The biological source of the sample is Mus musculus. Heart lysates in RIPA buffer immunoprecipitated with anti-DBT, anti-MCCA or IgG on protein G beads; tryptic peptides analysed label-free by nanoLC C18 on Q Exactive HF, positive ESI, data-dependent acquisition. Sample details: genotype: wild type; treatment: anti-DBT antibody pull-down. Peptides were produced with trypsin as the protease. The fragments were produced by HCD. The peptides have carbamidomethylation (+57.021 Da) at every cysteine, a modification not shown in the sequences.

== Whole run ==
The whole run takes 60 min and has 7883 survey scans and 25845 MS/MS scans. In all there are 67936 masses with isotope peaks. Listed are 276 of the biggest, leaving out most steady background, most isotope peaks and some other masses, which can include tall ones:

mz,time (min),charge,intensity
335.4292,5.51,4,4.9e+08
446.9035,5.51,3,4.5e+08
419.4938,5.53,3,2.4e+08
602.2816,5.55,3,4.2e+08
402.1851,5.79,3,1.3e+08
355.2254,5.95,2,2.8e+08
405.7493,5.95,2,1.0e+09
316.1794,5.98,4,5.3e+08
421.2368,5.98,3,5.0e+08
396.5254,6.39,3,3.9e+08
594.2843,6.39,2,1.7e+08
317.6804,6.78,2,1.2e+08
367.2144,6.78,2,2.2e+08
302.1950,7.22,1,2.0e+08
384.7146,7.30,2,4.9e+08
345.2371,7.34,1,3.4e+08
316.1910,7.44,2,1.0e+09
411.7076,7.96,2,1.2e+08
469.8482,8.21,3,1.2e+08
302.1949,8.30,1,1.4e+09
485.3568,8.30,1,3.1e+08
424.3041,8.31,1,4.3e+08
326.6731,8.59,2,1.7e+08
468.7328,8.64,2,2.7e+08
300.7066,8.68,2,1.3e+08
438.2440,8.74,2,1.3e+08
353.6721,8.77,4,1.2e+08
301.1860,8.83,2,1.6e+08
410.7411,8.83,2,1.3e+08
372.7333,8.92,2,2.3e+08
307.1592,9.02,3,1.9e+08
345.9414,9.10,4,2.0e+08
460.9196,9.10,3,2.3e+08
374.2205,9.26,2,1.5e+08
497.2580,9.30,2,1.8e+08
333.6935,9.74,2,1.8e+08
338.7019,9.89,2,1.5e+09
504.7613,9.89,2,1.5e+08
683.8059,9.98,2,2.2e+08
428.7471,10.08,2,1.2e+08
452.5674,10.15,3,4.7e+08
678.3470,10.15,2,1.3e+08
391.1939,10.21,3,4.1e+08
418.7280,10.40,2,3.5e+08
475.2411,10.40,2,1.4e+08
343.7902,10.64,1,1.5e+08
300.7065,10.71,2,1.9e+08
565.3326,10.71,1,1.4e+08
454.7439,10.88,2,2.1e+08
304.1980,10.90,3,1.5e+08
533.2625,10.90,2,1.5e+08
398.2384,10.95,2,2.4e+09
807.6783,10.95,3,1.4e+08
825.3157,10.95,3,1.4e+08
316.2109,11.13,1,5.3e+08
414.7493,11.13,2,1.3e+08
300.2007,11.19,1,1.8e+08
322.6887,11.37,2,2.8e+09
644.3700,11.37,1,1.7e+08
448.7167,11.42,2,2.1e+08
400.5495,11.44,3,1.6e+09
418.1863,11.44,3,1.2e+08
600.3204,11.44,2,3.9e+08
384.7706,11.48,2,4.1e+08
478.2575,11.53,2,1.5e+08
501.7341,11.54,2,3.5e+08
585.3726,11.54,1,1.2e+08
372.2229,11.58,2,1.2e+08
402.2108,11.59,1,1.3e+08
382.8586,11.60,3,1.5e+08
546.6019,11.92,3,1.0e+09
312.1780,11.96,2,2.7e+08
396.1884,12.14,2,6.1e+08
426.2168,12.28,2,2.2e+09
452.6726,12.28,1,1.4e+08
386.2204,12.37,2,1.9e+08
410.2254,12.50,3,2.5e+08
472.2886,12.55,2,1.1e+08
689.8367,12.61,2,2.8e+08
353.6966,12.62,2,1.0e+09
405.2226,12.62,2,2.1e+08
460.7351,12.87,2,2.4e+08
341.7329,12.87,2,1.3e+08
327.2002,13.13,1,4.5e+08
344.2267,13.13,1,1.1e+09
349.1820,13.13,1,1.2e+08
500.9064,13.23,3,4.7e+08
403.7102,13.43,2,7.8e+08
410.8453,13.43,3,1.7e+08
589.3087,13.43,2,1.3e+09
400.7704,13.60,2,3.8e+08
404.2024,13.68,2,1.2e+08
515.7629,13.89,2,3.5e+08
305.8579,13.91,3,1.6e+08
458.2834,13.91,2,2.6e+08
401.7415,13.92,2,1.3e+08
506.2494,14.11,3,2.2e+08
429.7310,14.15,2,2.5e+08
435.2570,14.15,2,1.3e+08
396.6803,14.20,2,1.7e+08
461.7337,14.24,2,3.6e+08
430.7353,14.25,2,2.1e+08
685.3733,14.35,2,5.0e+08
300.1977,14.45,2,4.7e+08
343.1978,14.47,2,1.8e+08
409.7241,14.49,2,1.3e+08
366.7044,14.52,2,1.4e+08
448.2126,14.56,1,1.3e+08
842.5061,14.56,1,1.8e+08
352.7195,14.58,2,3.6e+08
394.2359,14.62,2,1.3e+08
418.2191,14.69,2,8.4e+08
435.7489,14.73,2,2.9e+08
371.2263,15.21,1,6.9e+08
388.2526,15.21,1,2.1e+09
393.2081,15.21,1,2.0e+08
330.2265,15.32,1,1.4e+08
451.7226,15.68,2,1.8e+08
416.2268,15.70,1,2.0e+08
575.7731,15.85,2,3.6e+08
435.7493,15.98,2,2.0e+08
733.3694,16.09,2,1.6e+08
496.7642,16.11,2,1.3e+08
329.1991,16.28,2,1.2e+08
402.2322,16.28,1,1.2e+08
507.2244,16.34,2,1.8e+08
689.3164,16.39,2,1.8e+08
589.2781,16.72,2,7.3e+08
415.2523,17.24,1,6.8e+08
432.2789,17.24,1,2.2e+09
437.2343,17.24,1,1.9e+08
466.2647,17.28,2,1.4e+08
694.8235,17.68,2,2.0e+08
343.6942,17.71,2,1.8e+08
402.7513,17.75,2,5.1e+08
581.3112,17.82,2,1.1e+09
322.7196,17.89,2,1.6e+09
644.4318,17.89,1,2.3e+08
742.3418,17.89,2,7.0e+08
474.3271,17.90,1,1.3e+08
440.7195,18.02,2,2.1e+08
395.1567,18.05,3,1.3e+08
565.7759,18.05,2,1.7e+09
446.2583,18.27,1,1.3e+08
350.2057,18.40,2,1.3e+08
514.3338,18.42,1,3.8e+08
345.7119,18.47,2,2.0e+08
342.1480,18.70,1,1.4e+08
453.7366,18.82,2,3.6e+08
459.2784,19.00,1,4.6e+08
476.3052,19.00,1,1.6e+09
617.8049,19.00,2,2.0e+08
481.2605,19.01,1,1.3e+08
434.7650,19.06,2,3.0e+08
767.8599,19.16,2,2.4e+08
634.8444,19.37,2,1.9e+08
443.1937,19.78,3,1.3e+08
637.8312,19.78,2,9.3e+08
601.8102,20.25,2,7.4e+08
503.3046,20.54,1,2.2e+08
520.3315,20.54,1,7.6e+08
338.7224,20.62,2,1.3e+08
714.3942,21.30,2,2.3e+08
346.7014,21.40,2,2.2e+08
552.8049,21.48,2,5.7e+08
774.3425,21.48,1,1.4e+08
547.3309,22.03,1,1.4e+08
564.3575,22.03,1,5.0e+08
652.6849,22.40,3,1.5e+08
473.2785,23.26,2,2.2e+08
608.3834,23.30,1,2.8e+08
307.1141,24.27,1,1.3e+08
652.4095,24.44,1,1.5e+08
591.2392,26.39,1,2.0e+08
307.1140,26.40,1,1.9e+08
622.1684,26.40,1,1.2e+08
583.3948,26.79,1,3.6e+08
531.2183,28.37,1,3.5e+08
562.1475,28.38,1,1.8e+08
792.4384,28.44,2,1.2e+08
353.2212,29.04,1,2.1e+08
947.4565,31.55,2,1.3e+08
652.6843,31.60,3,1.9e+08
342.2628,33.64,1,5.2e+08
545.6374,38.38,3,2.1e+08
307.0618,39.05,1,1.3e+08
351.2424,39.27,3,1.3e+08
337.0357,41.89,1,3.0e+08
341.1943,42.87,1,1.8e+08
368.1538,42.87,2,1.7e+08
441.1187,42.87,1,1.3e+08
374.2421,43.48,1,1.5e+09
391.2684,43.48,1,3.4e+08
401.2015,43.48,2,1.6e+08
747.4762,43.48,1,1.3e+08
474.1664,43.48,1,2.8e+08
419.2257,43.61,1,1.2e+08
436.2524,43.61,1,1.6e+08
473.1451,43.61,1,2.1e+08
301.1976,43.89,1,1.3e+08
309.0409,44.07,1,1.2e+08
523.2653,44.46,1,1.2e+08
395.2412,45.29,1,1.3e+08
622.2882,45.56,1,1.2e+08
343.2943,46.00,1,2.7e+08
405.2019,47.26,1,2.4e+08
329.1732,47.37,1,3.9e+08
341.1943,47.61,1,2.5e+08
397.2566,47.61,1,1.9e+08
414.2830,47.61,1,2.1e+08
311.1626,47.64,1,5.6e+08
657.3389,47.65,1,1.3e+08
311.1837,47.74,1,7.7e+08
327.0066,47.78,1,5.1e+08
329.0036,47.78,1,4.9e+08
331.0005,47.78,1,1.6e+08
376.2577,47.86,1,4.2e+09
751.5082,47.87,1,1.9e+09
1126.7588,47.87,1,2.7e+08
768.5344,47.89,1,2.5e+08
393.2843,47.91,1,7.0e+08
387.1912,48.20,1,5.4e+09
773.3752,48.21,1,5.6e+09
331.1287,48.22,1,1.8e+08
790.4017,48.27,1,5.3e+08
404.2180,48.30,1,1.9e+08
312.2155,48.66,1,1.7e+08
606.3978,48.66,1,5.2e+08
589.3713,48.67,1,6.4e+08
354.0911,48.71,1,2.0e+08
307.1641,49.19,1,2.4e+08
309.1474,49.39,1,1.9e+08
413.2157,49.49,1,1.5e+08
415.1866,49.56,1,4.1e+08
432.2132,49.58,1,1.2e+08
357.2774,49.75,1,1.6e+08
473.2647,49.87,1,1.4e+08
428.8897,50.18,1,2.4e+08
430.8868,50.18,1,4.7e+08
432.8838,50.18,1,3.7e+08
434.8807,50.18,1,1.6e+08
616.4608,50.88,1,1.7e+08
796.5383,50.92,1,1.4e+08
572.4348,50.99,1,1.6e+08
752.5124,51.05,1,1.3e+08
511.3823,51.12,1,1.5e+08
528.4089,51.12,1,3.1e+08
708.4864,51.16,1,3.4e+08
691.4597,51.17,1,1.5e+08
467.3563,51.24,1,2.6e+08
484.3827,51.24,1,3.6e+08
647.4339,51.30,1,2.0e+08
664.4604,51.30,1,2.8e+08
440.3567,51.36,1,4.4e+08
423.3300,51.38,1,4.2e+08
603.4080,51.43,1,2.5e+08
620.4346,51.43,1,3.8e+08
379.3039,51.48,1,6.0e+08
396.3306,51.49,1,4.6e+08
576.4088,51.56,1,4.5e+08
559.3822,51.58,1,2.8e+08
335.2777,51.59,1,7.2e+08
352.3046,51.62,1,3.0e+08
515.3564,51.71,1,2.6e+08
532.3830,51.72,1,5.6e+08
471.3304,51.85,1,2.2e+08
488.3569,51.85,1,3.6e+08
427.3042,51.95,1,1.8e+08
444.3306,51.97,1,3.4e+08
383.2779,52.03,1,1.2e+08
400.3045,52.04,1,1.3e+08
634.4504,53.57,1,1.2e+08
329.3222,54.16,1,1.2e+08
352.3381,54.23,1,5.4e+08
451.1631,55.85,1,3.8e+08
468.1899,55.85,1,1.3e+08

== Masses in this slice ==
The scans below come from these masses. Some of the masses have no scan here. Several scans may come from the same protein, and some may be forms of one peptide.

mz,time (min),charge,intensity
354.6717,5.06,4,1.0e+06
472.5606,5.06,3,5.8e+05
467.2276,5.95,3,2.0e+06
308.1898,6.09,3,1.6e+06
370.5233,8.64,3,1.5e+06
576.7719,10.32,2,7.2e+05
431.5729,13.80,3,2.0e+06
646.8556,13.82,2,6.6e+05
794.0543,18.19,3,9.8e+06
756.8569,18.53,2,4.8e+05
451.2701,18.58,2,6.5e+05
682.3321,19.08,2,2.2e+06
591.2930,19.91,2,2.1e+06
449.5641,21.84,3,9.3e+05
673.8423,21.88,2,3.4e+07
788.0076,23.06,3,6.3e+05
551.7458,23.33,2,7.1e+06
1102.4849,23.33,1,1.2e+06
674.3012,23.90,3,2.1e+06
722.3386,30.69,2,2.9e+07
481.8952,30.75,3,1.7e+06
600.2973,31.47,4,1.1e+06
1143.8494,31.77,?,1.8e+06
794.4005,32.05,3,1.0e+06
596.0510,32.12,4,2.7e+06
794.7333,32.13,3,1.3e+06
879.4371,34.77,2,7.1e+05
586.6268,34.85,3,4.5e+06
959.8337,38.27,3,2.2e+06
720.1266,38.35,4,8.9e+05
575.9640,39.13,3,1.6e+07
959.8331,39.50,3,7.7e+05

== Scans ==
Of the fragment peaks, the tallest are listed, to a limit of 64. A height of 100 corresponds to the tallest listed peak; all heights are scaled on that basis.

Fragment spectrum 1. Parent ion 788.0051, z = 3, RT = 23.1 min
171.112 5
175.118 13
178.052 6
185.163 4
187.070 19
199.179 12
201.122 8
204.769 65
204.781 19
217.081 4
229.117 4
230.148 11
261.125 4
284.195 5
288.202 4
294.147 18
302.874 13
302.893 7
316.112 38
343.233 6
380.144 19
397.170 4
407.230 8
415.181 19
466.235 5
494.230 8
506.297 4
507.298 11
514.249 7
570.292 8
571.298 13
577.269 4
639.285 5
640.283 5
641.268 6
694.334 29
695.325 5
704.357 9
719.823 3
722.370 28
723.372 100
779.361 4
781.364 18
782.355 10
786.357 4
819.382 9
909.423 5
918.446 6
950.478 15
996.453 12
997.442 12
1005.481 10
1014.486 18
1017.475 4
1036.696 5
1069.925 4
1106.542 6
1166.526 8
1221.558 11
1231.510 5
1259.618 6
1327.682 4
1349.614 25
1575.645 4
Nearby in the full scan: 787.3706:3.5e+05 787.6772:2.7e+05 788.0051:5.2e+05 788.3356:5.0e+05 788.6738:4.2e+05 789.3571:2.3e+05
Rank 1: DAEVVLCGGTESM[Oxidation]SQSPYCVR selected as M+1
Match confidence: 55%
Also possible: DAEVVLCGGTESM[Oxidation]SQ[Deamidated]SPYCVR - 15%; something unlisted - 30%
The 1 Da shift has two readings: isotope or deamidation.
From: 3-ketoacyl-CoA thiolase, mitochondrial (Acaa2, Q8BWT1), if the peptide is right
Fragment annotation (top candidate): y1 at 175.118; b2 at 187.070; b3 at 316.112; b4-H2O at 397.170; b4 at 415.181; b5 at 514.249; y5 at 694.334; y6 at 781.364; y7 at 909.423; y8 at 996.453; y10-CH4SO at 1166.526

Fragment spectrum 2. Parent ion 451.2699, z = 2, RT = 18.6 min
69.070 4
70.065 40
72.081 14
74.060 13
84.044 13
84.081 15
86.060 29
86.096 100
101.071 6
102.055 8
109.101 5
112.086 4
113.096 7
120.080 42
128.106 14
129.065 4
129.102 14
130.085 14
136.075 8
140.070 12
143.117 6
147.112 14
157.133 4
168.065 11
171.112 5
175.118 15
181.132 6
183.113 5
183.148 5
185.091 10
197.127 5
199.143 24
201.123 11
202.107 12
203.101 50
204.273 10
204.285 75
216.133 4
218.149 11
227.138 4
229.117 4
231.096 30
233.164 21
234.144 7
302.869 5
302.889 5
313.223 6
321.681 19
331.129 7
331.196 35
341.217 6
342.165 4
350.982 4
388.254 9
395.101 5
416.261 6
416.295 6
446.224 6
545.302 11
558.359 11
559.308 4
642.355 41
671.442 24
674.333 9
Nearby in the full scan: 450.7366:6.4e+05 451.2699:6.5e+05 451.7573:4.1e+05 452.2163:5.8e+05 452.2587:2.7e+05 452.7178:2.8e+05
Rank 1: TELGLGIAK
Match confidence: 75%
Also possible: something unlisted - 25%
From: Sphingomyelin phosphodiesterase 2 (Smpd2, O70572), if the peptide is right
Fragment annotation: a1 at 74.060; imm E-H2O at 84.044; imm K-NH3 at 84.081; imm L/I at 86.096; imm E at 102.055; y1-H2O at 129.102; y1-NH3 at 130.085; y1 at 147.112; y2-NH3 at 201.123; a2 at 203.101; y2 at 218.149; b2 at 231.096; y3-H2O at 313.223; internal-LGLG at 341.217; y4 at 388.254; y6 at 558.359; y7 at 671.442

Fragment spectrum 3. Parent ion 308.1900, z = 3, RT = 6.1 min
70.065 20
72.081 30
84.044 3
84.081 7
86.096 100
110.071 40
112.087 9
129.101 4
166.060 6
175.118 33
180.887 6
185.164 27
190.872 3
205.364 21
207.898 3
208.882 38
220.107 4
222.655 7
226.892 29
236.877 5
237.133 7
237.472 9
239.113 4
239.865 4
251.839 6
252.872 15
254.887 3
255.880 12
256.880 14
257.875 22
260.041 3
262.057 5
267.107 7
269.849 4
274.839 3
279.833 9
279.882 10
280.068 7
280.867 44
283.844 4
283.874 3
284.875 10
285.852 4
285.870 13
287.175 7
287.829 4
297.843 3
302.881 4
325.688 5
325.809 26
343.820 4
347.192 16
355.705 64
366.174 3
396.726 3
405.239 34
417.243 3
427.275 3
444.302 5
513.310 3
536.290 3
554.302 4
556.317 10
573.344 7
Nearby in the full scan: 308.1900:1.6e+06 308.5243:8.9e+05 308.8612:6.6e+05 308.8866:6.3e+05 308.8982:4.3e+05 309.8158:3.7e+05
Rank 1: LVHELRR
Match confidence: 98%
From: 3-ketoacyl-CoA thiolase, mitochondrial (Acaa2, Q8BWT1)
Fragment annotation: imm V at 72.081; imm E-H2O at 84.044; imm L/I at 86.096; imm H at 110.071; imm R-NH3 at 112.087; y1 at 175.118; a2 at 185.164; y3++ at 222.655; internal-VH at 237.133; y5+++ at 237.472; internal-HE-CO at 239.113; internal-HE at 267.107; y4++ at 287.175; y5-NH3++ at 347.192; y5++ at 355.705; internal-VHE at 366.174; y6-NH3++ at 396.726; y6++ at 405.239; y3-NH3 at 427.275; y3 at 444.302; internal-HELR at 536.290; y4-NH3 at 556.317; y4 at 573.344

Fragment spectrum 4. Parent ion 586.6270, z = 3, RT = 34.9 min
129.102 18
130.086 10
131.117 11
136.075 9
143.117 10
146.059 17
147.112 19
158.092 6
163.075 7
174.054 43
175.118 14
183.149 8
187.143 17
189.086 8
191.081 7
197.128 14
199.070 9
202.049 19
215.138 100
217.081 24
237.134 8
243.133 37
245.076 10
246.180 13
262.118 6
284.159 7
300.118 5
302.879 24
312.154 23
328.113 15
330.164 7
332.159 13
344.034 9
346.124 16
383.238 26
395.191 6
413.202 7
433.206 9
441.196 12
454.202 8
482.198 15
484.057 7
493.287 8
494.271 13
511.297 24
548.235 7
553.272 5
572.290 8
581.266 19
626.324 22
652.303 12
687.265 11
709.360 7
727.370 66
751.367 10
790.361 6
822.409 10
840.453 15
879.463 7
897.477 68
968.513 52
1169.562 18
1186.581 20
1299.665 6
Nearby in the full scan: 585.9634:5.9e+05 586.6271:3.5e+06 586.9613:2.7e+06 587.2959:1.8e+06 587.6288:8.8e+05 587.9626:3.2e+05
Rank 1: LEDTLW[Dioxidation]AGLTDQHVK
Match confidence: 90%
From: 3-ketoacyl-CoA thiolase, mitochondrial (Acaa2, Q8BWT1)
Fragment annotation: y1-H2O at 129.102; y1-NH3 at 130.086; y1 at 147.112; internal-DT-CO at 189.086; internal-DT-H2O at 199.070; a2 at 215.138; internal-DT at 217.081; internal-HV at 237.134; b2 at 243.133; internal-ED at 245.076; y2 at 246.180; internal-EDT-H2O at 328.113; a3 at 330.164; internal-LW[Dioxidation] at 332.159; internal-EDT at 346.124; y3 at 383.238; internal-TLW[Dioxidation] at 433.206; b4-H2O at 441.196; internal-TDQH at 482.198; y4-H2O at 493.287; y4-NH3 at 494.271; y4 at 511.297; internal-DTLW[Dioxidation] at 548.235; b5 at 572.290; y5 at 626.324; y6-H2O at 709.360; y6 at 727.370; b6 at 790.361; y7 at 840.453; y8-H2O at 879.463; y8 at 897.477; y9 at 968.513; y10-NH3 at 1169.562; y10 at 1186.581; y11 at 1299.665

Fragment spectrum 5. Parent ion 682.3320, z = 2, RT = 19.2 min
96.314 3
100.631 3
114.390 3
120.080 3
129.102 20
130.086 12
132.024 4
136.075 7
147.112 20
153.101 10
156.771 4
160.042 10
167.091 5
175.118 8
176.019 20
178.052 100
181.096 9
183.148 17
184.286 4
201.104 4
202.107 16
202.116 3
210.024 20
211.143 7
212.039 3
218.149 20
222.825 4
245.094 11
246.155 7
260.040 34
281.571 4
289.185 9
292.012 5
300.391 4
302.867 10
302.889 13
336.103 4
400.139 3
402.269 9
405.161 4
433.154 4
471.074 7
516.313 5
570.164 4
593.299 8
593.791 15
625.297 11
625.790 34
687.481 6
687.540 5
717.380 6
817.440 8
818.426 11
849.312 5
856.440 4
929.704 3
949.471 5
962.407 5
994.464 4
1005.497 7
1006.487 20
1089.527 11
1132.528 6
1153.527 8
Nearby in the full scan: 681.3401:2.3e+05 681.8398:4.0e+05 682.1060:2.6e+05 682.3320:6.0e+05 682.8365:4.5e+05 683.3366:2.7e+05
Rank 1: LPM[Oxidation]GMTAEN[Deamidated]LAAK
Match confidence: 60%
Also possible: something unlisted - 40%
From: 3-ketoacyl-CoA thiolase, mitochondrial (Acaa2, Q8BWT1), if the peptide is right
Fragment annotation: y1-H2O at 129.102; y1-NH3 at 130.086; y1 at 147.112; a2 at 183.148; b2 at 211.143; y2 at 218.149; y3 at 289.185; internal-M[Oxidation]GM at 336.103; y4 at 402.269; internal-PM[Oxidation]GM at 433.154; y12-CH4SO++ at 593.791; y12++ at 625.790; y7 at 717.380; y8 at 818.426; y9 at 949.471; b9 at 962.407; y10 at 1006.487; y11-CH4SO at 1089.527; y11 at 1153.527

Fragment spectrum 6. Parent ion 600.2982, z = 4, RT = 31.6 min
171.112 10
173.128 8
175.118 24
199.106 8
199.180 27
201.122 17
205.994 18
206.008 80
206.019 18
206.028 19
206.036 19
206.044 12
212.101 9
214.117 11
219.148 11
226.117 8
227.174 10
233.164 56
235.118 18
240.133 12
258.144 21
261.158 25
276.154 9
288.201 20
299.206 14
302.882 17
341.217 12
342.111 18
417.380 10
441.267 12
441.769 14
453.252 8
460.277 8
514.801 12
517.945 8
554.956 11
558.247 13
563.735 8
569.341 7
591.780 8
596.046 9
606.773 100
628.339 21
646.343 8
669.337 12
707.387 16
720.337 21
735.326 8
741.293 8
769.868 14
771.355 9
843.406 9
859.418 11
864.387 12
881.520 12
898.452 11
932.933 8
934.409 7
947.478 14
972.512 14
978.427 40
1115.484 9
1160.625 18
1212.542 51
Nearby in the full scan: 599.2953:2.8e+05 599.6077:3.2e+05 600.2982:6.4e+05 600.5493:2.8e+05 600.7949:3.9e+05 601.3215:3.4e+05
Rank 1: QTM[Oxidation]QVDEHARPQTTLEQLQ[Deamidated]K
Match confidence: 40%
Also possible: something unlisted - 60%
From: 3-ketoacyl-CoA thiolase, mitochondrial (Acaa2, Q8BWT1), if the peptide is right
Fragment annotation: b2-H2O at 212.101; y2-H2O at 258.144; y2 at 276.154; internal-ARPQ at 453.252; precursor-NH3++++ at 596.046; b10++ at 606.773; y5 at 646.343; y12++ at 707.387; b16-NH3++ at 932.933; y16++ at 947.478; b10 at 1212.542

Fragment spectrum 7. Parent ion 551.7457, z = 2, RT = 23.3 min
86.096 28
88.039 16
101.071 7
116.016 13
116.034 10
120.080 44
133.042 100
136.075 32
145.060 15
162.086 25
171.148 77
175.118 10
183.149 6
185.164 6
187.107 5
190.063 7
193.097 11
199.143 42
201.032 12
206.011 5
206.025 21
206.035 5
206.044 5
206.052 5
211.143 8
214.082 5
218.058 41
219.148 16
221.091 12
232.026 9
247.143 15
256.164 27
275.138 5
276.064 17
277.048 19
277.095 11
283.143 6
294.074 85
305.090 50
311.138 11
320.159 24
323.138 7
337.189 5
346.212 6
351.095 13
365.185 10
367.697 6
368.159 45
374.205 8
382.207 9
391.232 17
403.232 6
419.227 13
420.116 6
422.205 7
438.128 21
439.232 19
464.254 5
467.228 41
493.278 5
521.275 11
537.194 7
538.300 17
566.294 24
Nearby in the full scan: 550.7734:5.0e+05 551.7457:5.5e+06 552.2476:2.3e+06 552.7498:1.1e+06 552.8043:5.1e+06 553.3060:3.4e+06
Rank 1: VVGYFVSGCD
Match confidence: 99%
From: 3-ketoacyl-CoA thiolase, mitochondrial (Acaa2, Q8BWT1)
Fragment annotation: imm D at 88.039; y1-H2O at 116.034; imm F at 120.080; imm C(cam) at 133.042; imm Y at 136.075; a2 at 171.148; b2 at 199.143; b3 at 256.164; y2-H2O at 276.064; y2 at 294.074; internal-SGC at 305.090; internal-VGY at 320.159; y3 at 351.095; internal-GYF at 368.159; a4 at 391.232; b4 at 419.227; y4-H2O at 420.116; y4 at 438.128; internal-VGYF at 467.228; y5 at 537.194; a5 at 538.300; b5 at 566.294

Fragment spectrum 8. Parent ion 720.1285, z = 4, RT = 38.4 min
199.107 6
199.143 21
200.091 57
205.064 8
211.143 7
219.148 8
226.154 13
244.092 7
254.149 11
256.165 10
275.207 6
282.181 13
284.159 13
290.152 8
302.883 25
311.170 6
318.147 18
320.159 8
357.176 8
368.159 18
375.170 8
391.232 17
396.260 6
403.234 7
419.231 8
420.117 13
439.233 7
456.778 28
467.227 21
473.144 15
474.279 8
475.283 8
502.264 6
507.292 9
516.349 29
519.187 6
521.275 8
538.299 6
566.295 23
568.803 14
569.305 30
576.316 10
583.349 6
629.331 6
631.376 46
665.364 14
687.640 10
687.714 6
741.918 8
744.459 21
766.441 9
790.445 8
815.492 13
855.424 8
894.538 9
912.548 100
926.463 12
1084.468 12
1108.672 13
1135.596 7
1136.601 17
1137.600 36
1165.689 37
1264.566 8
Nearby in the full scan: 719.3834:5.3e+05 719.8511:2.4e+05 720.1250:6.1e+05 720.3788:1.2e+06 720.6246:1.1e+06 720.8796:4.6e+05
Relative to scan 7, this peptide measures about 1775.01 Da heavier. Shared peaks include scan 7's b2, b3, b4 and b5.
Rank 1: VVGYFVSGCDPTIM[Oxidation]GIGPVPAIN[Deamidated]GALKK
Match confidence: 98%
From: 3-ketoacyl-CoA thiolase, mitochondrial (Acaa2, Q8BWT1)
Fragment annotation: internal-PT at 199.107; b2 at 199.143; internal-M[Oxidation]G at 205.064; internal-N[Deamidated]GA at 244.092; internal-GPV at 254.149; b3 at 256.165; y2 at 275.207; internal-PAI at 282.181; internal-IM[Oxidation]G at 318.147; internal-VGY at 320.159; internal-AIN[Deamidated]G at 357.176; internal-GYF at 368.159; internal-M[Oxidation]GIG at 375.170; a4 at 391.232; b4 at 419.231; internal-SGCD at 420.117; y9++ at 456.778; internal-VGYF at 467.227; y5 at 516.349; a5 at 538.299; b5 at 566.295; y12++ at 583.349; internal-PTIM[Oxidation]GI at 629.331; y6 at 631.376; b6 at 665.364; y15++ at 741.918; y7 at 744.459; y8 at 815.492; y9 at 912.548; b10 at 1084.468; y11 at 1108.672; y12 at 1165.689; b12-H2O at 1264.566

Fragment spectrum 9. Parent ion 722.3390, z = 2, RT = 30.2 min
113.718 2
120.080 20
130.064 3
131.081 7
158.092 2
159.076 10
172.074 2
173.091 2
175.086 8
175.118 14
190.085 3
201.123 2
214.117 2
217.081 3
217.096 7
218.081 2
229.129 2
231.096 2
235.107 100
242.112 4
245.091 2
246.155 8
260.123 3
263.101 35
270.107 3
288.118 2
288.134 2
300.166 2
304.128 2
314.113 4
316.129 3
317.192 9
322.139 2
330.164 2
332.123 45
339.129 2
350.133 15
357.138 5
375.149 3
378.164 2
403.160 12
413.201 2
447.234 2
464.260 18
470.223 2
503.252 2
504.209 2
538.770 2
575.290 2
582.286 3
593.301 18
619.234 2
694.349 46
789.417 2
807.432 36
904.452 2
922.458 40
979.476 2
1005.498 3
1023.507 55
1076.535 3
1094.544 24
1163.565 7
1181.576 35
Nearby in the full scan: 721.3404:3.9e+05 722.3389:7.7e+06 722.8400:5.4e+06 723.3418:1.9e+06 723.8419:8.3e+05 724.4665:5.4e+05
Rank 1: DFSATDLTEFAAR
Match confidence: 99%
From: 3-ketoacyl-CoA thiolase, mitochondrial (Acaa2, Q8BWT1)
Fragment annotation: imm F at 120.080; internal-SA-CO at 131.081; y1-NH3 at 158.092; internal-SA at 159.076; internal-AT at 173.091; y1 at 175.118; internal-TD at 217.081; y2-NH3 at 229.129; internal-TE at 231.096; a2 at 235.107; internal-SAT-H2O at 242.112; b2-H2O at 245.091; y2 at 246.155; internal-SAT at 260.123; b2 at 263.101; internal-ATD-H2O at 270.107; internal-ATD at 288.118; y3-NH3 at 300.166; y3 at 317.192; a3 at 322.139; internal-TDL at 330.164; b3-H2O at 332.123; b3 at 350.133; internal-SATD at 375.149; internal-TEF at 378.164; b4-H2O at 403.160; y4-NH3 at 447.234; y4 at 464.260; y9-H2O++ at 503.252; b5-H2O at 504.209; y10-H2O++ at 538.770; y5-H2O at 575.290; y11-H2O++ at 582.286; y5 at 593.301; b6-H2O at 619.234; y6 at 694.349; y7-H2O at 789.417; y7 at 807.432; y8-H2O at 904.452; y8 at 922.458; y9-H2O at 1005.498; y9 at 1023.507; y10-H2O at 1076.535; y10 at 1094.544; y11-H2O at 1163.565; y11 at 1181.576

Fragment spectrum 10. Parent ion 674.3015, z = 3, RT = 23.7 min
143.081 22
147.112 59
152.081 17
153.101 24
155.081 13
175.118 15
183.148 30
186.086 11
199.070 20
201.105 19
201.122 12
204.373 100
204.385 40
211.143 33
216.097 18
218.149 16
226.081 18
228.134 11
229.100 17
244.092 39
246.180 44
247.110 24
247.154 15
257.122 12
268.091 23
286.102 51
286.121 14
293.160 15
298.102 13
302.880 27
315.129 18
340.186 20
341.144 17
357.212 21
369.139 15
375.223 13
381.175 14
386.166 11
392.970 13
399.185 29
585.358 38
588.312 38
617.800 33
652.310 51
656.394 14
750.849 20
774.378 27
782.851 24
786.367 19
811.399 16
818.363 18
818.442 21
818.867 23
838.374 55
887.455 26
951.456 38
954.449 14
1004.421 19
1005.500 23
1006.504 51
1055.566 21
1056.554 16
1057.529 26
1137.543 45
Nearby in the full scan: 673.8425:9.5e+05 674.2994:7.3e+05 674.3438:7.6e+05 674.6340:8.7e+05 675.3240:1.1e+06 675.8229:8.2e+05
Rank 1: AANEAGYFNEEM[Oxidation]APIEVK with a sodium ion in place of a proton (+21.982 Da); the site is not settled
Match confidence: 90%
From: 3-ketoacyl-CoA thiolase, mitochondrial (Acaa2, Q8BWT1)
Fragment annotation: b2 at 143.081; y1 at 147.112; y2 at 246.180; b3 at 257.122; y3-H2O at 357.212; b4-NH3 at 369.139; y3 at 375.223; b4 at 386.166; y5 at 585.358; y6 at 656.394; y13-CH4SO++ at 750.849; y13++ at 782.851; y14-CH4SO++ at 786.367; y14++ at 818.363; y14++ iso1 at 818.867; y8 at 954.449

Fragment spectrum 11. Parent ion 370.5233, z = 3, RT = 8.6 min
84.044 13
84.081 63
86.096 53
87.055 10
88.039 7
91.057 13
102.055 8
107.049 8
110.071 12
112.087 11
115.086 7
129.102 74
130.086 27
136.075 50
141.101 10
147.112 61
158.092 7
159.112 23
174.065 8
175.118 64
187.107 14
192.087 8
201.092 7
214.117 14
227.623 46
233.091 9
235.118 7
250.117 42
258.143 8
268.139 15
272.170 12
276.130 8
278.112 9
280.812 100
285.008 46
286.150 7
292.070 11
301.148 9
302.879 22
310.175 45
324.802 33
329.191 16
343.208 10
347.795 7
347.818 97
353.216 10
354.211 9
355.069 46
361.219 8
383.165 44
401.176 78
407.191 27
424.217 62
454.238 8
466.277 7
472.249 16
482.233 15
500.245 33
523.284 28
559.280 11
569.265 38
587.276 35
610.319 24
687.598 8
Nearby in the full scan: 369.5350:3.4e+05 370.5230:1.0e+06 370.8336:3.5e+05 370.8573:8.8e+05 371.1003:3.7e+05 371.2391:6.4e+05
Rank 1: ERDVSVNYK
Match confidence: 99%
From: Sulfide:quinone oxidoreductase, mitochondrial (Sqor, Q9R112)
Fragment annotation: imm E-H2O at 84.044; imm K-NH3 at 84.081; imm N at 87.055; imm D at 88.039; a1 at 102.055; imm R-NH3 at 112.087; y1-H2O at 129.102; y1-NH3 at 130.086; imm Y at 136.075; y1 at 147.112; b3-H2O++ at 192.087; b3++ at 201.092; b2-H2O at 268.139; b2 at 286.150; internal-SVN at 301.148; y2 at 310.175; b3-H2O at 383.165; b3 at 401.176; y3-NH3 at 407.191; y3 at 424.217; a4 at 472.249; b8++ at 482.233; b4 at 500.245; y4 at 523.284; a5 at 559.280; b5-H2O at 569.265; b5 at 587.276; y5 at 610.319

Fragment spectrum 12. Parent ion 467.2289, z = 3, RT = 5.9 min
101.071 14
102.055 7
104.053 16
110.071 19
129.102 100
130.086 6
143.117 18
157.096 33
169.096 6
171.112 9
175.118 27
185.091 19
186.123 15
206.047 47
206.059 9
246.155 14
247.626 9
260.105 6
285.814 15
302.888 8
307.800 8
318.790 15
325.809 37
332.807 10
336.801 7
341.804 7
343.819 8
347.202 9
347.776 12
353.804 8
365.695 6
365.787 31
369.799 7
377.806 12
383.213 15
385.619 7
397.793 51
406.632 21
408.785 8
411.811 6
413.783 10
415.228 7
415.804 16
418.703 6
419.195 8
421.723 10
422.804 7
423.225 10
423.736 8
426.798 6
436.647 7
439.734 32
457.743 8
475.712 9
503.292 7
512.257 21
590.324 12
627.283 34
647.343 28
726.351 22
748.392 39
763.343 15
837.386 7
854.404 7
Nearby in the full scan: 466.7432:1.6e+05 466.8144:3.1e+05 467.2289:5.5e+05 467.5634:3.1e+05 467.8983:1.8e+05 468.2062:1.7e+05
Rank 1: GKQTMQVDEHAR
Match confidence: 99%
From: 3-ketoacyl-CoA thiolase, mitochondrial (Acaa2, Q8BWT1)
Fragment annotation: imm Q at 101.071; imm E at 102.055; imm M at 104.053; imm H at 110.071; b2-NH3 at 169.096; y1 at 175.118; b2 at 186.123; y2 at 246.155; y4-H2O++ at 247.626; y3 at 383.213; b4 at 415.228; y7-H2O++ at 418.703; y7-NH3++ at 419.195; y4 at 512.257; y5 at 627.283; y6 at 726.351; y7-NH3 at 837.386; y7 at 854.404

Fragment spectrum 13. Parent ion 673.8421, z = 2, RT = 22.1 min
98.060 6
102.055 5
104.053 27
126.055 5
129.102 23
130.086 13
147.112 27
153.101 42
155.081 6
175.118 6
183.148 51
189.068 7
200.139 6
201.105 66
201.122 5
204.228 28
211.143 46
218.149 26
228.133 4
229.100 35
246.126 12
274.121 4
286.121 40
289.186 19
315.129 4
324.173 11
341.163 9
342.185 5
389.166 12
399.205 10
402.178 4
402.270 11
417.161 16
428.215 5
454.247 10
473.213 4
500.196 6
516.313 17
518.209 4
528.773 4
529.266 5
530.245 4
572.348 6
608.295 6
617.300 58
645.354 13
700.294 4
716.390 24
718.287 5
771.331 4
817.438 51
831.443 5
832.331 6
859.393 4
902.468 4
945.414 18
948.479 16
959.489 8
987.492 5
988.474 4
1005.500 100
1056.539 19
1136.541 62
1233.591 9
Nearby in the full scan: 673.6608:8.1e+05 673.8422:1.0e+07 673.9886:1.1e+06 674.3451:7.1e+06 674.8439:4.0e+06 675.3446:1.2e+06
Rank 1: LPMGMTAENLAAK
Match confidence: 99%
From: 3-ketoacyl-CoA thiolase, mitochondrial (Acaa2, Q8BWT1)
Fragment annotation: imm E at 102.055; imm M at 104.053; y1-H2O at 129.102; y1-NH3 at 130.086; y1 at 147.112; a2 at 183.148; internal-MG at 189.068; y2-H2O at 200.139; internal-PM-CO at 201.105; y2-NH3 at 201.122; b2 at 211.143; y2 at 218.149; internal-NL at 228.133; internal-PM at 229.100; internal-PMG at 286.121; y3 at 289.186; internal-AEN at 315.129; b3-H2O at 324.173; b3 at 342.185; b4 at 399.205; y4 at 402.270; internal-PMGM at 417.161; internal-AENL at 428.215; y5 at 516.313; internal-PMGMT at 518.209; b5 at 530.245; y12-H2O++ at 608.295; y12++ at 617.300; y6 at 645.354; y7 at 716.390; y8 at 817.438; b9 at 945.414; y9 at 948.479; y10-H2O at 987.492; y10-NH3 at 988.474; y10 at 1005.500; y11 at 1136.541; y12 at 1233.591

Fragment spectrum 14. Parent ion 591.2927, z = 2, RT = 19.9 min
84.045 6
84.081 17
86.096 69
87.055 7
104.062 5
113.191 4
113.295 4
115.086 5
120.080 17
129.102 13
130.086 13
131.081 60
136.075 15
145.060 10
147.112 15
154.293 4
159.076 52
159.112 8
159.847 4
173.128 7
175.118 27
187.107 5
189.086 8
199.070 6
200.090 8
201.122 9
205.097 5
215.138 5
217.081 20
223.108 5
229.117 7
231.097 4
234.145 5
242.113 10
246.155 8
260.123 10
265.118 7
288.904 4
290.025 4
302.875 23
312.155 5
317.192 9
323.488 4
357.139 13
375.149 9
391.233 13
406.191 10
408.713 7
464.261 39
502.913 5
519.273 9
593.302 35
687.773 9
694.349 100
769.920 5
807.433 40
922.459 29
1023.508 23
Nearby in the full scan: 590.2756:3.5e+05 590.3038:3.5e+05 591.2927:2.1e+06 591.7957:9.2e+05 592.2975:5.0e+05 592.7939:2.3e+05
Compared with scan 9, the neutral mass is about 262.09 Da lighter. The peaks in common include that scan's y2, y3, y4, y5, y6, y7, y8 and y9.
Rank 1: SATDLTEFAAR
Match confidence: 99%
From: 3-ketoacyl-CoA thiolase, mitochondrial (Acaa2, Q8BWT1)
Fragment annotation: imm E-H2O at 84.045; imm L/I at 86.096; imm F at 120.080; a2 at 131.081; b2 at 159.076; y1 at 175.118; internal-TD-CO at 189.086; internal-TD-H2O at 199.070; internal-DL-CO at 201.122; internal-LT at 215.138; internal-TD at 217.081; internal-DL at 229.117; internal-TE at 231.097; b3-H2O at 242.113; y2 at 246.155; b3 at 260.123; y3 at 317.192; b4-H2O at 357.139; b4 at 375.149; y4 at 464.261; y5 at 593.302; y6 at 694.349; y7 at 807.433; y8 at 922.459; y9 at 1023.508

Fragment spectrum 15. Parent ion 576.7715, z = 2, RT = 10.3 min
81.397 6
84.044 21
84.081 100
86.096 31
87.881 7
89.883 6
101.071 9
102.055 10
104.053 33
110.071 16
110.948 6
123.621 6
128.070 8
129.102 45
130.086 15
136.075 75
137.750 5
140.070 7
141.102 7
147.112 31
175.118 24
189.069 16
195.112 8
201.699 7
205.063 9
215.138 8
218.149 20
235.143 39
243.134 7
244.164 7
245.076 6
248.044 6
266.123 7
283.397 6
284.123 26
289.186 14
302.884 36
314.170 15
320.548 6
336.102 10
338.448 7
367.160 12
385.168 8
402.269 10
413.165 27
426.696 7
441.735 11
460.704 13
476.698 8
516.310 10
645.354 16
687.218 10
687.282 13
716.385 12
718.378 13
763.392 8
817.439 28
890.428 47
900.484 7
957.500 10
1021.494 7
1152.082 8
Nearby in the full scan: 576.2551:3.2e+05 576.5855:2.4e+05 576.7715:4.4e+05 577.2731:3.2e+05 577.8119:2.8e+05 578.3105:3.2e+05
Relative to scan 13, the neutral mass is about 194.14 Da lighter. Recurring here: scan 13's y1, y2, y3, y4, y5, y6, y7 and y8. Moved by the same mass: that scan's b5 to 336.102 (b3 here).
Rank 1: MGM[Oxidation]TAENLAAK
Match confidence: 95%
From: 3-ketoacyl-CoA thiolase, mitochondrial (Acaa2, Q8BWT1)
Fragment annotation: imm E-H2O at 84.044; imm K-NH3 at 84.081; imm L/I at 86.096; imm E at 102.055; imm M at 104.053; y1-H2O at 129.102; y1-NH3 at 130.086; y1 at 147.112; b2 at 189.069; y2 at 218.149; y3 at 289.186; b3 at 336.102; y4 at 402.269; y5 at 516.310; y6 at 645.354; y7 at 716.385; y8 at 817.439; y10-CH4SO at 957.500; y10 at 1021.494

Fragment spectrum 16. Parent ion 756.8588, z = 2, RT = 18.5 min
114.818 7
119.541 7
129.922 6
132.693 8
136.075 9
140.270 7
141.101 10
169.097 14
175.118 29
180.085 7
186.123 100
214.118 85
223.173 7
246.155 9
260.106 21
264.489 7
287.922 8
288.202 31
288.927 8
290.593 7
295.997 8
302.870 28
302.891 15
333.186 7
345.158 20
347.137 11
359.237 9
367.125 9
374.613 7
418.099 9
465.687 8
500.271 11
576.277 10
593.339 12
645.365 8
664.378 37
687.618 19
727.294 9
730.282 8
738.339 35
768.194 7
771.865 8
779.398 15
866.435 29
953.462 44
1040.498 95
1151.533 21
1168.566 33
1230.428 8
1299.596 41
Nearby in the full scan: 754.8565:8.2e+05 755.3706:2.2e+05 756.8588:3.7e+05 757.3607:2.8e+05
Rank 1: NVMQSSSDAAYLAR
Match confidence: 99%
From: 3-ketoacyl-CoA thiolase, mitochondrial (Acaa2, Q8BWT1)
Fragment annotation: imm Y at 136.075; y1 at 175.118; a2 at 186.123; b2 at 214.118; y2 at 246.155; internal-MQ at 260.106; b3 at 345.158; internal-MQS at 347.137; y3 at 359.237; y5 at 593.339; y6 at 664.378; y7 at 779.398; y8 at 866.435; y9 at 953.462; y10 at 1040.498; y11-NH3 at 1151.533; y12 at 1299.596

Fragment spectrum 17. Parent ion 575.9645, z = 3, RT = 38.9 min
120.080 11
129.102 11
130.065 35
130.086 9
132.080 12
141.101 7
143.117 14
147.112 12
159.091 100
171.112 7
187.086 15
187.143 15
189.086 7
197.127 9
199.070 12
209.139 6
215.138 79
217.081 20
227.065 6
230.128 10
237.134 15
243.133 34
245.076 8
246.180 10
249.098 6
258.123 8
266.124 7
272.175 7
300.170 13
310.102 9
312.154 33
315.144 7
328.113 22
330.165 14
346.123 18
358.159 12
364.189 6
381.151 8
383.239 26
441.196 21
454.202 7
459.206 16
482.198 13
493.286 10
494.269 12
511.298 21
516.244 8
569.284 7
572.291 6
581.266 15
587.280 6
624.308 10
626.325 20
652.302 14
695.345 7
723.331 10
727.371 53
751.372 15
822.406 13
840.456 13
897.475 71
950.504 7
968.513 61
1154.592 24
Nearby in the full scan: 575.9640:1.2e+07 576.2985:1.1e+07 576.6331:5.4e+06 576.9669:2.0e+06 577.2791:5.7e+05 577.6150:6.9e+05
Relative to scan 4, the neutral mass is about 31.99 Da lighter. Recurring here: that scan's y2, y3, y4, y5, y6, y7, y8 and y9. Moved by the same mass: scan 4's y10 to 1154.592.
Rank 1: LEDTLWAGLTDQHVK
Match confidence: 99%
From: 3-ketoacyl-CoA thiolase, mitochondrial (Acaa2, Q8BWT1)
Fragment annotation: y1-H2O at 129.102; y1-NH3 at 130.086; internal-GL-CO at 143.117; y1 at 147.112; imm W at 159.091; internal-GL at 171.112; internal-DT-CO at 189.086; internal-DT-H2O at 199.070; internal-HV-CO at 209.139; a2 at 215.138; internal-DT at 217.081; internal-ED-H2O at 227.065; internal-WA-CO at 230.128; internal-HV at 237.134; b2 at 243.133; internal-ED at 245.076; y2 at 246.180; internal-WA at 258.123; internal-QH at 266.124; internal-LW-CO at 272.175; internal-LW at 300.170; internal-WAG at 315.144; internal-EDT-H2O at 328.113; a3 at 330.165; internal-EDT at 346.123; b3 at 358.159; y6++ at 364.189; internal-DQH at 381.151; y3 at 383.239; b4-H2O at 441.196; b4 at 459.206; internal-TDQH at 482.198; y4-H2O at 493.286; y4-NH3 at 494.269; y4 at 511.298; internal-DTLW at 516.244; y10-NH3++ at 569.284; b5 at 572.291; y5 at 626.325; y6 at 727.371; y7 at 840.456; y8 at 897.475; y9-H2O at 950.504; y9 at 968.513; y10 at 1154.592

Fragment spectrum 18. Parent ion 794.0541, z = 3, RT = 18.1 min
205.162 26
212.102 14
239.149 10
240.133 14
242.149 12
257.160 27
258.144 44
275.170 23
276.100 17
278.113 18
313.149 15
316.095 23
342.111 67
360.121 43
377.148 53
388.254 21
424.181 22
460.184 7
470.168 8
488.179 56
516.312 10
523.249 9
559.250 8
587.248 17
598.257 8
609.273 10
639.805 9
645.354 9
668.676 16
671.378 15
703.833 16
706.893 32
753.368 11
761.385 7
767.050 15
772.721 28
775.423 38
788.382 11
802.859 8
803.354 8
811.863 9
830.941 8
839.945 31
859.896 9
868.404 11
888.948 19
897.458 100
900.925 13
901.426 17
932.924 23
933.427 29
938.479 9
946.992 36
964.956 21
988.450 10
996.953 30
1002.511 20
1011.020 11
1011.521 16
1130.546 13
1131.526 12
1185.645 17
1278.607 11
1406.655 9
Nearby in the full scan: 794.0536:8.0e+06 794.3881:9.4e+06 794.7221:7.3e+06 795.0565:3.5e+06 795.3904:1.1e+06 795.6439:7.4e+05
Rank 1: [Gln->pyro-Glu]-QTM[Oxidation]QVDEHARPQTTLEQLQK
Match confidence: 99%
From: 3-ketoacyl-CoA thiolase, mitochondrial (Acaa2, Q8BWT1)
Fragment annotation: internal-QL at 242.149; y2-H2O at 257.160; y2-NH3 at 258.144; y2 at 275.170; internal-M[Oxidation]Q at 276.100; b3-H2O at 342.111; b3 at 360.121; internal-TM[Oxidation]Q at 377.148; y3 at 388.254; b4-CH4SO at 424.181; a4 at 460.184; b4-H2O at 470.168; b4 at 488.179; y4 at 516.312; b5-CH4SO at 523.249; a5 at 559.250; b5 at 587.248; b10++ at 598.257; y5 at 645.354; y11++ at 671.378; y12++ at 706.893; precursor-CH4SO+++ at 772.721; y13++ at 775.423; precursor-NH3+++ at 788.382; b14-H2O++ at 802.859; b14-NH3++ at 803.354; b14++ at 811.863; y14-H2O++ at 830.941; y14++ at 839.945; b15-NH3++ at 859.896; b15++ at 868.404; y15-NH3++ at 888.948; y15++ at 897.458; b16++ at 932.924; b16++ iso1 at 933.427; y16-NH3++ at 938.479; y16++ at 946.992; b17++ at 996.953; y17-NH3++ at 1002.511; y17++ at 1011.020; y17++ iso1 at 1011.521; y10 at 1185.645

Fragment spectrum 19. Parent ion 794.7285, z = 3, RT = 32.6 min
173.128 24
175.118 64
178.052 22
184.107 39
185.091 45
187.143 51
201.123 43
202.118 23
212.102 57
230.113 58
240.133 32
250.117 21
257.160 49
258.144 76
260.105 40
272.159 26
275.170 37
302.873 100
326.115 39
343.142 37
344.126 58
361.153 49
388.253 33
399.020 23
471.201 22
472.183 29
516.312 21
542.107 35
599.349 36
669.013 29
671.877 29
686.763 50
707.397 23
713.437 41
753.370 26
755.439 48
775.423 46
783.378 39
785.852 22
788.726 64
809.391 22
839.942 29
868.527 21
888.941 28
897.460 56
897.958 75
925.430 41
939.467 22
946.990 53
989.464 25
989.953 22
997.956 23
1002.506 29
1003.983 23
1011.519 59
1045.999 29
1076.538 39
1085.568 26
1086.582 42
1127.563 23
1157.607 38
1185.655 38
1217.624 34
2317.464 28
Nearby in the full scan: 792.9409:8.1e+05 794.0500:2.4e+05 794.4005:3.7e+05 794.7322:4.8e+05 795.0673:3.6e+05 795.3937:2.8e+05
Rank 1: QTMQVDEHARPQTTLEQLQK selected as M+1
Match confidence: 60%
Also possible: QTMQ[Deamidated]VDEHARPQTTLEQLQK - 30%
The 1 Da shift has two readings: isotope or deamidation.
From: 3-ketoacyl-CoA thiolase, mitochondrial (Acaa2, Q8BWT1)
Fragment annotation (top candidate): a2 at 202.118; b2-H2O at 212.102; b2 at 230.113; y2-H2O at 257.160; y2-NH3 at 258.144; y2 at 275.170; b3-H2O at 343.142; b3-NH3 at 344.126; b3 at 361.153; y3 at 388.253; b4-H2O at 471.201; b4-NH3 at 472.183; y4 at 516.312; y13++ at 775.423; precursor-NH3+++ at 788.726; y14++ at 839.942; y15-NH3++ at 888.941; y15++ at 897.460; y15++ iso1 at 897.958; y16++ at 946.990; y17-NH3++ at 1002.506; y18++ at 1076.538

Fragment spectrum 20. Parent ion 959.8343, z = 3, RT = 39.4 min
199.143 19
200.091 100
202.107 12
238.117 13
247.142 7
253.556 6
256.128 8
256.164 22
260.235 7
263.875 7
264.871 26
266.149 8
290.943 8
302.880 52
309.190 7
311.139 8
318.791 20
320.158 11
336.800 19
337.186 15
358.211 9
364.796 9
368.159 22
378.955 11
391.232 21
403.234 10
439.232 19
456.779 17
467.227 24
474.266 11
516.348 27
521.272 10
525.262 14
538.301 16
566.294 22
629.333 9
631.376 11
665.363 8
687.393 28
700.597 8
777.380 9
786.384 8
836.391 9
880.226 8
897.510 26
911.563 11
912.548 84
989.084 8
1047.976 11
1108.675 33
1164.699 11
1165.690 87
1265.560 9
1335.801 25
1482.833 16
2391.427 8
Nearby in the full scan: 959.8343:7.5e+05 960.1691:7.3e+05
The same neutral mass as scan 8, in a different charge state. Shared peaks include that scan's b5, b6, y5, y6, y9, y9++, y11 and y12.
Rank 1: VVGYFVSGCDPTIM[Oxidation]GIGPVPAIN[Deamidated]GALKK
Match confidence: 90%
From: 3-ketoacyl-CoA thiolase, mitochondrial (Acaa2, Q8BWT1)
Fragment annotation: b2 at 199.143; b3 at 256.164; internal-VGY at 320.158; internal-GYF at 368.159; y9++ at 456.779; internal-VGYF at 467.227; y5 at 516.348; internal-PAIN[Deamidated]GA at 525.262; a5 at 538.301; b5 at 566.294; internal-PTIM[Oxidation]GI at 629.333; y6 at 631.376; b6 at 665.363; y18++ at 897.510; y9 at 912.548; y11 at 1108.675; y12 at 1165.690; y14 at 1335.801; y15 at 1482.833

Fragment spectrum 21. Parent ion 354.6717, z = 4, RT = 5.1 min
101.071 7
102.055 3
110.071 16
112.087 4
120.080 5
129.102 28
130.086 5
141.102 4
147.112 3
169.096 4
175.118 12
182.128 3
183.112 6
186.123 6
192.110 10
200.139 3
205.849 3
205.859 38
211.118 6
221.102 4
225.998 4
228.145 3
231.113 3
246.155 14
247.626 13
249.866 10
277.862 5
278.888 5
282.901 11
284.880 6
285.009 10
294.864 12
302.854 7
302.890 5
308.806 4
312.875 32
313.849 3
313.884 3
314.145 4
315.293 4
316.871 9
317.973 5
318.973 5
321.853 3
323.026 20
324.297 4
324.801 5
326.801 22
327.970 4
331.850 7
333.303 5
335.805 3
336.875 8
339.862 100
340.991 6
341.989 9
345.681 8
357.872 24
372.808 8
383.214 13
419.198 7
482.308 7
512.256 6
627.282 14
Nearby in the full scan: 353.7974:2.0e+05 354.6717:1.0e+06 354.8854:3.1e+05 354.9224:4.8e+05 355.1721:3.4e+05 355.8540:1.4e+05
Compared with scan 12, this peptide measures about 15.99 Da heavier. Shared peaks include scan 12's b2, y1, y2, y3, y4 and y5.
Rank 1: GKQTM[Oxidation]QVDEHAR
Match confidence: 99%
From: 3-ketoacyl-CoA thiolase, mitochondrial (Acaa2, Q8BWT1)
Fragment annotation: imm Q at 101.071; imm E at 102.055; imm H at 110.071; imm R-NH3 at 112.087; b2-NH3 at 169.096; y1 at 175.118; b2 at 186.123; y3++ at 192.110; y2-H2O at 228.145; y2 at 246.155; y4-H2O++ at 247.626; y5++ at 314.145; y3 at 383.214; y7-NH3++ at 419.198; y4 at 512.256; y5 at 627.282

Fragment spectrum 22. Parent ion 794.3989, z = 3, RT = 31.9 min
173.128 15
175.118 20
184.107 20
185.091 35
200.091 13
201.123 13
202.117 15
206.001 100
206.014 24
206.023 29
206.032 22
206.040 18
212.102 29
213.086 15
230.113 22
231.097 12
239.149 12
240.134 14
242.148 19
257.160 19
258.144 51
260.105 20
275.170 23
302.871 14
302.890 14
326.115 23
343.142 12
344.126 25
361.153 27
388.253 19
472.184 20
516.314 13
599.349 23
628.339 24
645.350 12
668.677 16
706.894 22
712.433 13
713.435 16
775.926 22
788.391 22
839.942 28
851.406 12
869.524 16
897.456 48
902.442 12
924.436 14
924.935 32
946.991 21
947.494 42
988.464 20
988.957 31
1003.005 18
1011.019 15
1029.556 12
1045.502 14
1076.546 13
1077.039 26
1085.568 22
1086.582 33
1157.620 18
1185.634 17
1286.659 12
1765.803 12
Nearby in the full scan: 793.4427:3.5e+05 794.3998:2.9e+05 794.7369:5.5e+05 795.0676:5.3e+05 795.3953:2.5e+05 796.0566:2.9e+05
Against scan 18, this peptide measures about 1.03 Da heavier. Recurring here: that scan's y4, y5, y10, y12++, y14++, y15++, y16++ and y17++. Shifted by that mass: scan 18's b3 to 361.153.
Rank 1: QTMQVDEHARPQTTLEQLQK
Match confidence: 99%
From: 3-ketoacyl-CoA thiolase, mitochondrial (Acaa2, Q8BWT1)
Fragment annotation: a2 at 202.117; b2-H2O at 212.102; b2-NH3 at 213.086; b2 at 230.113; internal-QL at 242.148; y2-H2O at 257.160; y2-NH3 at 258.144; internal-MQ at 260.105; y2 at 275.170; b3-H2O at 343.142; b3-NH3 at 344.126; b3 at 361.153; y3 at 388.253; b4-NH3 at 472.184; y4 at 516.314; y5 at 645.350; y12++ at 706.894; precursor-H2O+++ at 788.391; y14++ at 839.942; y15++ at 897.456; b16-H2O++ at 924.436; b16-NH3++ at 924.935; y16++ at 946.991; y16++ iso1 at 947.494; b17-H2O++ at 988.464; b17-NH3++ at 988.957; y17++ at 1011.019; b18-NH3++ at 1045.502; y18++ at 1076.546; y18++ iso1 at 1077.039; y10 at 1185.634

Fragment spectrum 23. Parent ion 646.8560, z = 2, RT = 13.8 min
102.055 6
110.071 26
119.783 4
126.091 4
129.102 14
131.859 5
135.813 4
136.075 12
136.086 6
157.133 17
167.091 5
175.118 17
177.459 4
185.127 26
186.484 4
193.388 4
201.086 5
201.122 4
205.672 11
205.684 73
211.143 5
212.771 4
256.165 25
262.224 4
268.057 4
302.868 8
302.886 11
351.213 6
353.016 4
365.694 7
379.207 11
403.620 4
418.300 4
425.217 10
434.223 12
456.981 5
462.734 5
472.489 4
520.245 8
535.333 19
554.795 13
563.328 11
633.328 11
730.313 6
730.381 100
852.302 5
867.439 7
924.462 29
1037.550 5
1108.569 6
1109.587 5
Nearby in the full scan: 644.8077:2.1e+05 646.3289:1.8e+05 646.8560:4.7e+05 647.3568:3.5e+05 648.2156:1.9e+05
Rank 1: AIALGHPLGGSGSR
Match confidence: 99%
From: 3-ketoacyl-CoA thiolase, mitochondrial (Acaa2, Q8BWT1)
Fragment annotation: imm H at 110.071; a2 at 157.133; y1 at 175.118; b2 at 185.127; internal-PL at 211.143; b3 at 256.165; y8++ at 365.694; internal-ALGH at 379.207; y9-H2O++ at 425.217; y9++ at 434.223; y10++ at 462.734; y6 at 520.245; a6 at 535.333; y12++ at 554.795; b6 at 563.328; y7 at 633.328; y8 at 730.381; y9 at 867.439; y10 at 924.462; y11 at 1037.550

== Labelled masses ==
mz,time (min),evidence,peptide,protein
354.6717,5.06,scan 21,GKQTM[Oxidation]QVDEHAR,Acaa2
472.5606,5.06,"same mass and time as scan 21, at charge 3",GKQTM[Oxidation]QVDEHAR,Acaa2
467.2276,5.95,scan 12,GKQTMQVDEHAR,Acaa2
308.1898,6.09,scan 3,LVHELRR,Acaa2
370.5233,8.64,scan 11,ERDVSVNYK,Sqor
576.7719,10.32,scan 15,MGM[Oxidation]TAENLAAK,Acaa2
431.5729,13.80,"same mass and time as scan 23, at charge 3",AIALGHPLGGSGSR,Acaa2
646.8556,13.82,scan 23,AIALGHPLGGSGSR,Acaa2
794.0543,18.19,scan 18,[Gln->pyro-Glu]-QTM[Oxidation]QVDEHARPQTTLEQLQK,Acaa2
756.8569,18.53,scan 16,NVMQSSSDAAYLAR,Acaa2
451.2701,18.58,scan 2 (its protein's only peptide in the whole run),TELGLGIAK (uncertain),"Smpd2, if the peptide is right (rests on one peptide)"
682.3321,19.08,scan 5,LPM[Oxidation]GMTAEN[Deamidated]LAAK (uncertain),"Acaa2, if the peptide is right"
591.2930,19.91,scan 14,SATDLTEFAAR,Acaa2
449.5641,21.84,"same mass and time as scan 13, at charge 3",LPMGMTAENLAAK,Acaa2
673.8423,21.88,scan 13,LPMGMTAENLAAK,Acaa2
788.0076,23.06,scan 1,DAEVVLCGGTESM[Oxidation]SQSPYCVR selected as M+1 (uncertain),"Acaa2, if the peptide is right"
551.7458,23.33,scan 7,VVGYFVSGCD,Acaa2
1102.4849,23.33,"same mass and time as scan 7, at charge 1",VVGYFVSGCD,Acaa2
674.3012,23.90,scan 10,"AANEAGYFNEEM[Oxidation]APIEVK, carrying a sodium ion in place of a proton (+21.982 Da) at an undetermined site",Acaa2
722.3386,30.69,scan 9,DFSATDLTEFAAR,Acaa2
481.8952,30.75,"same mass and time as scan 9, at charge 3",DFSATDLTEFAAR,Acaa2
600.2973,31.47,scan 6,QTM[Oxidation]QVDEHARPQTTLEQLQ[Deamidated]K (only a guess),"Acaa2, if the peptide is right"
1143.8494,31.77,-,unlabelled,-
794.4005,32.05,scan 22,QTMQVDEHARPQTTLEQLQK,Acaa2
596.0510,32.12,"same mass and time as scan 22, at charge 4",QTMQVDEHARPQTTLEQLQK,Acaa2
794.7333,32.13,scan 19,QTMQVDEHARPQTTLEQLQK selected as M+1 (uncertain),Acaa2
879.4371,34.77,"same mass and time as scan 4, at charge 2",LEDTLW[Dioxidation]AGLTDQHVK,Acaa2
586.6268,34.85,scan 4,LEDTLW[Dioxidation]AGLTDQHVK,Acaa2
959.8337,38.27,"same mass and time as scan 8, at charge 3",VVGYFVSGCDPTIM[Oxidation]GIGPVPAIN[Deamidated]GALKK,Acaa2
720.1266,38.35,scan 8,VVGYFVSGCDPTIM[Oxidation]GIGPVPAIN[Deamidated]GALKK,Acaa2
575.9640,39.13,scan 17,LEDTLWAGLTDQHVK,Acaa2
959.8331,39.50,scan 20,VVGYFVSGCDPTIM[Oxidation]GIGPVPAIN[Deamidated]GALKK,Acaa2

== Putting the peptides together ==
- Scans 3, 4, 7, 8, 9, 10, 12, 13, 14, 15, 16, 17, 18, 19, 20, 21, 22 and 23: 13 peptides of 3-ketoacyl-CoA thiolase, mitochondrial (Acaa2, Q8BWT1). These scans cover residues 26-38, 58-71, 144-171, 192-209, 213-234, 279-306, 347-360 and 365-371 of its 397 residues. Scans 1, 5 and 6 may belong here too.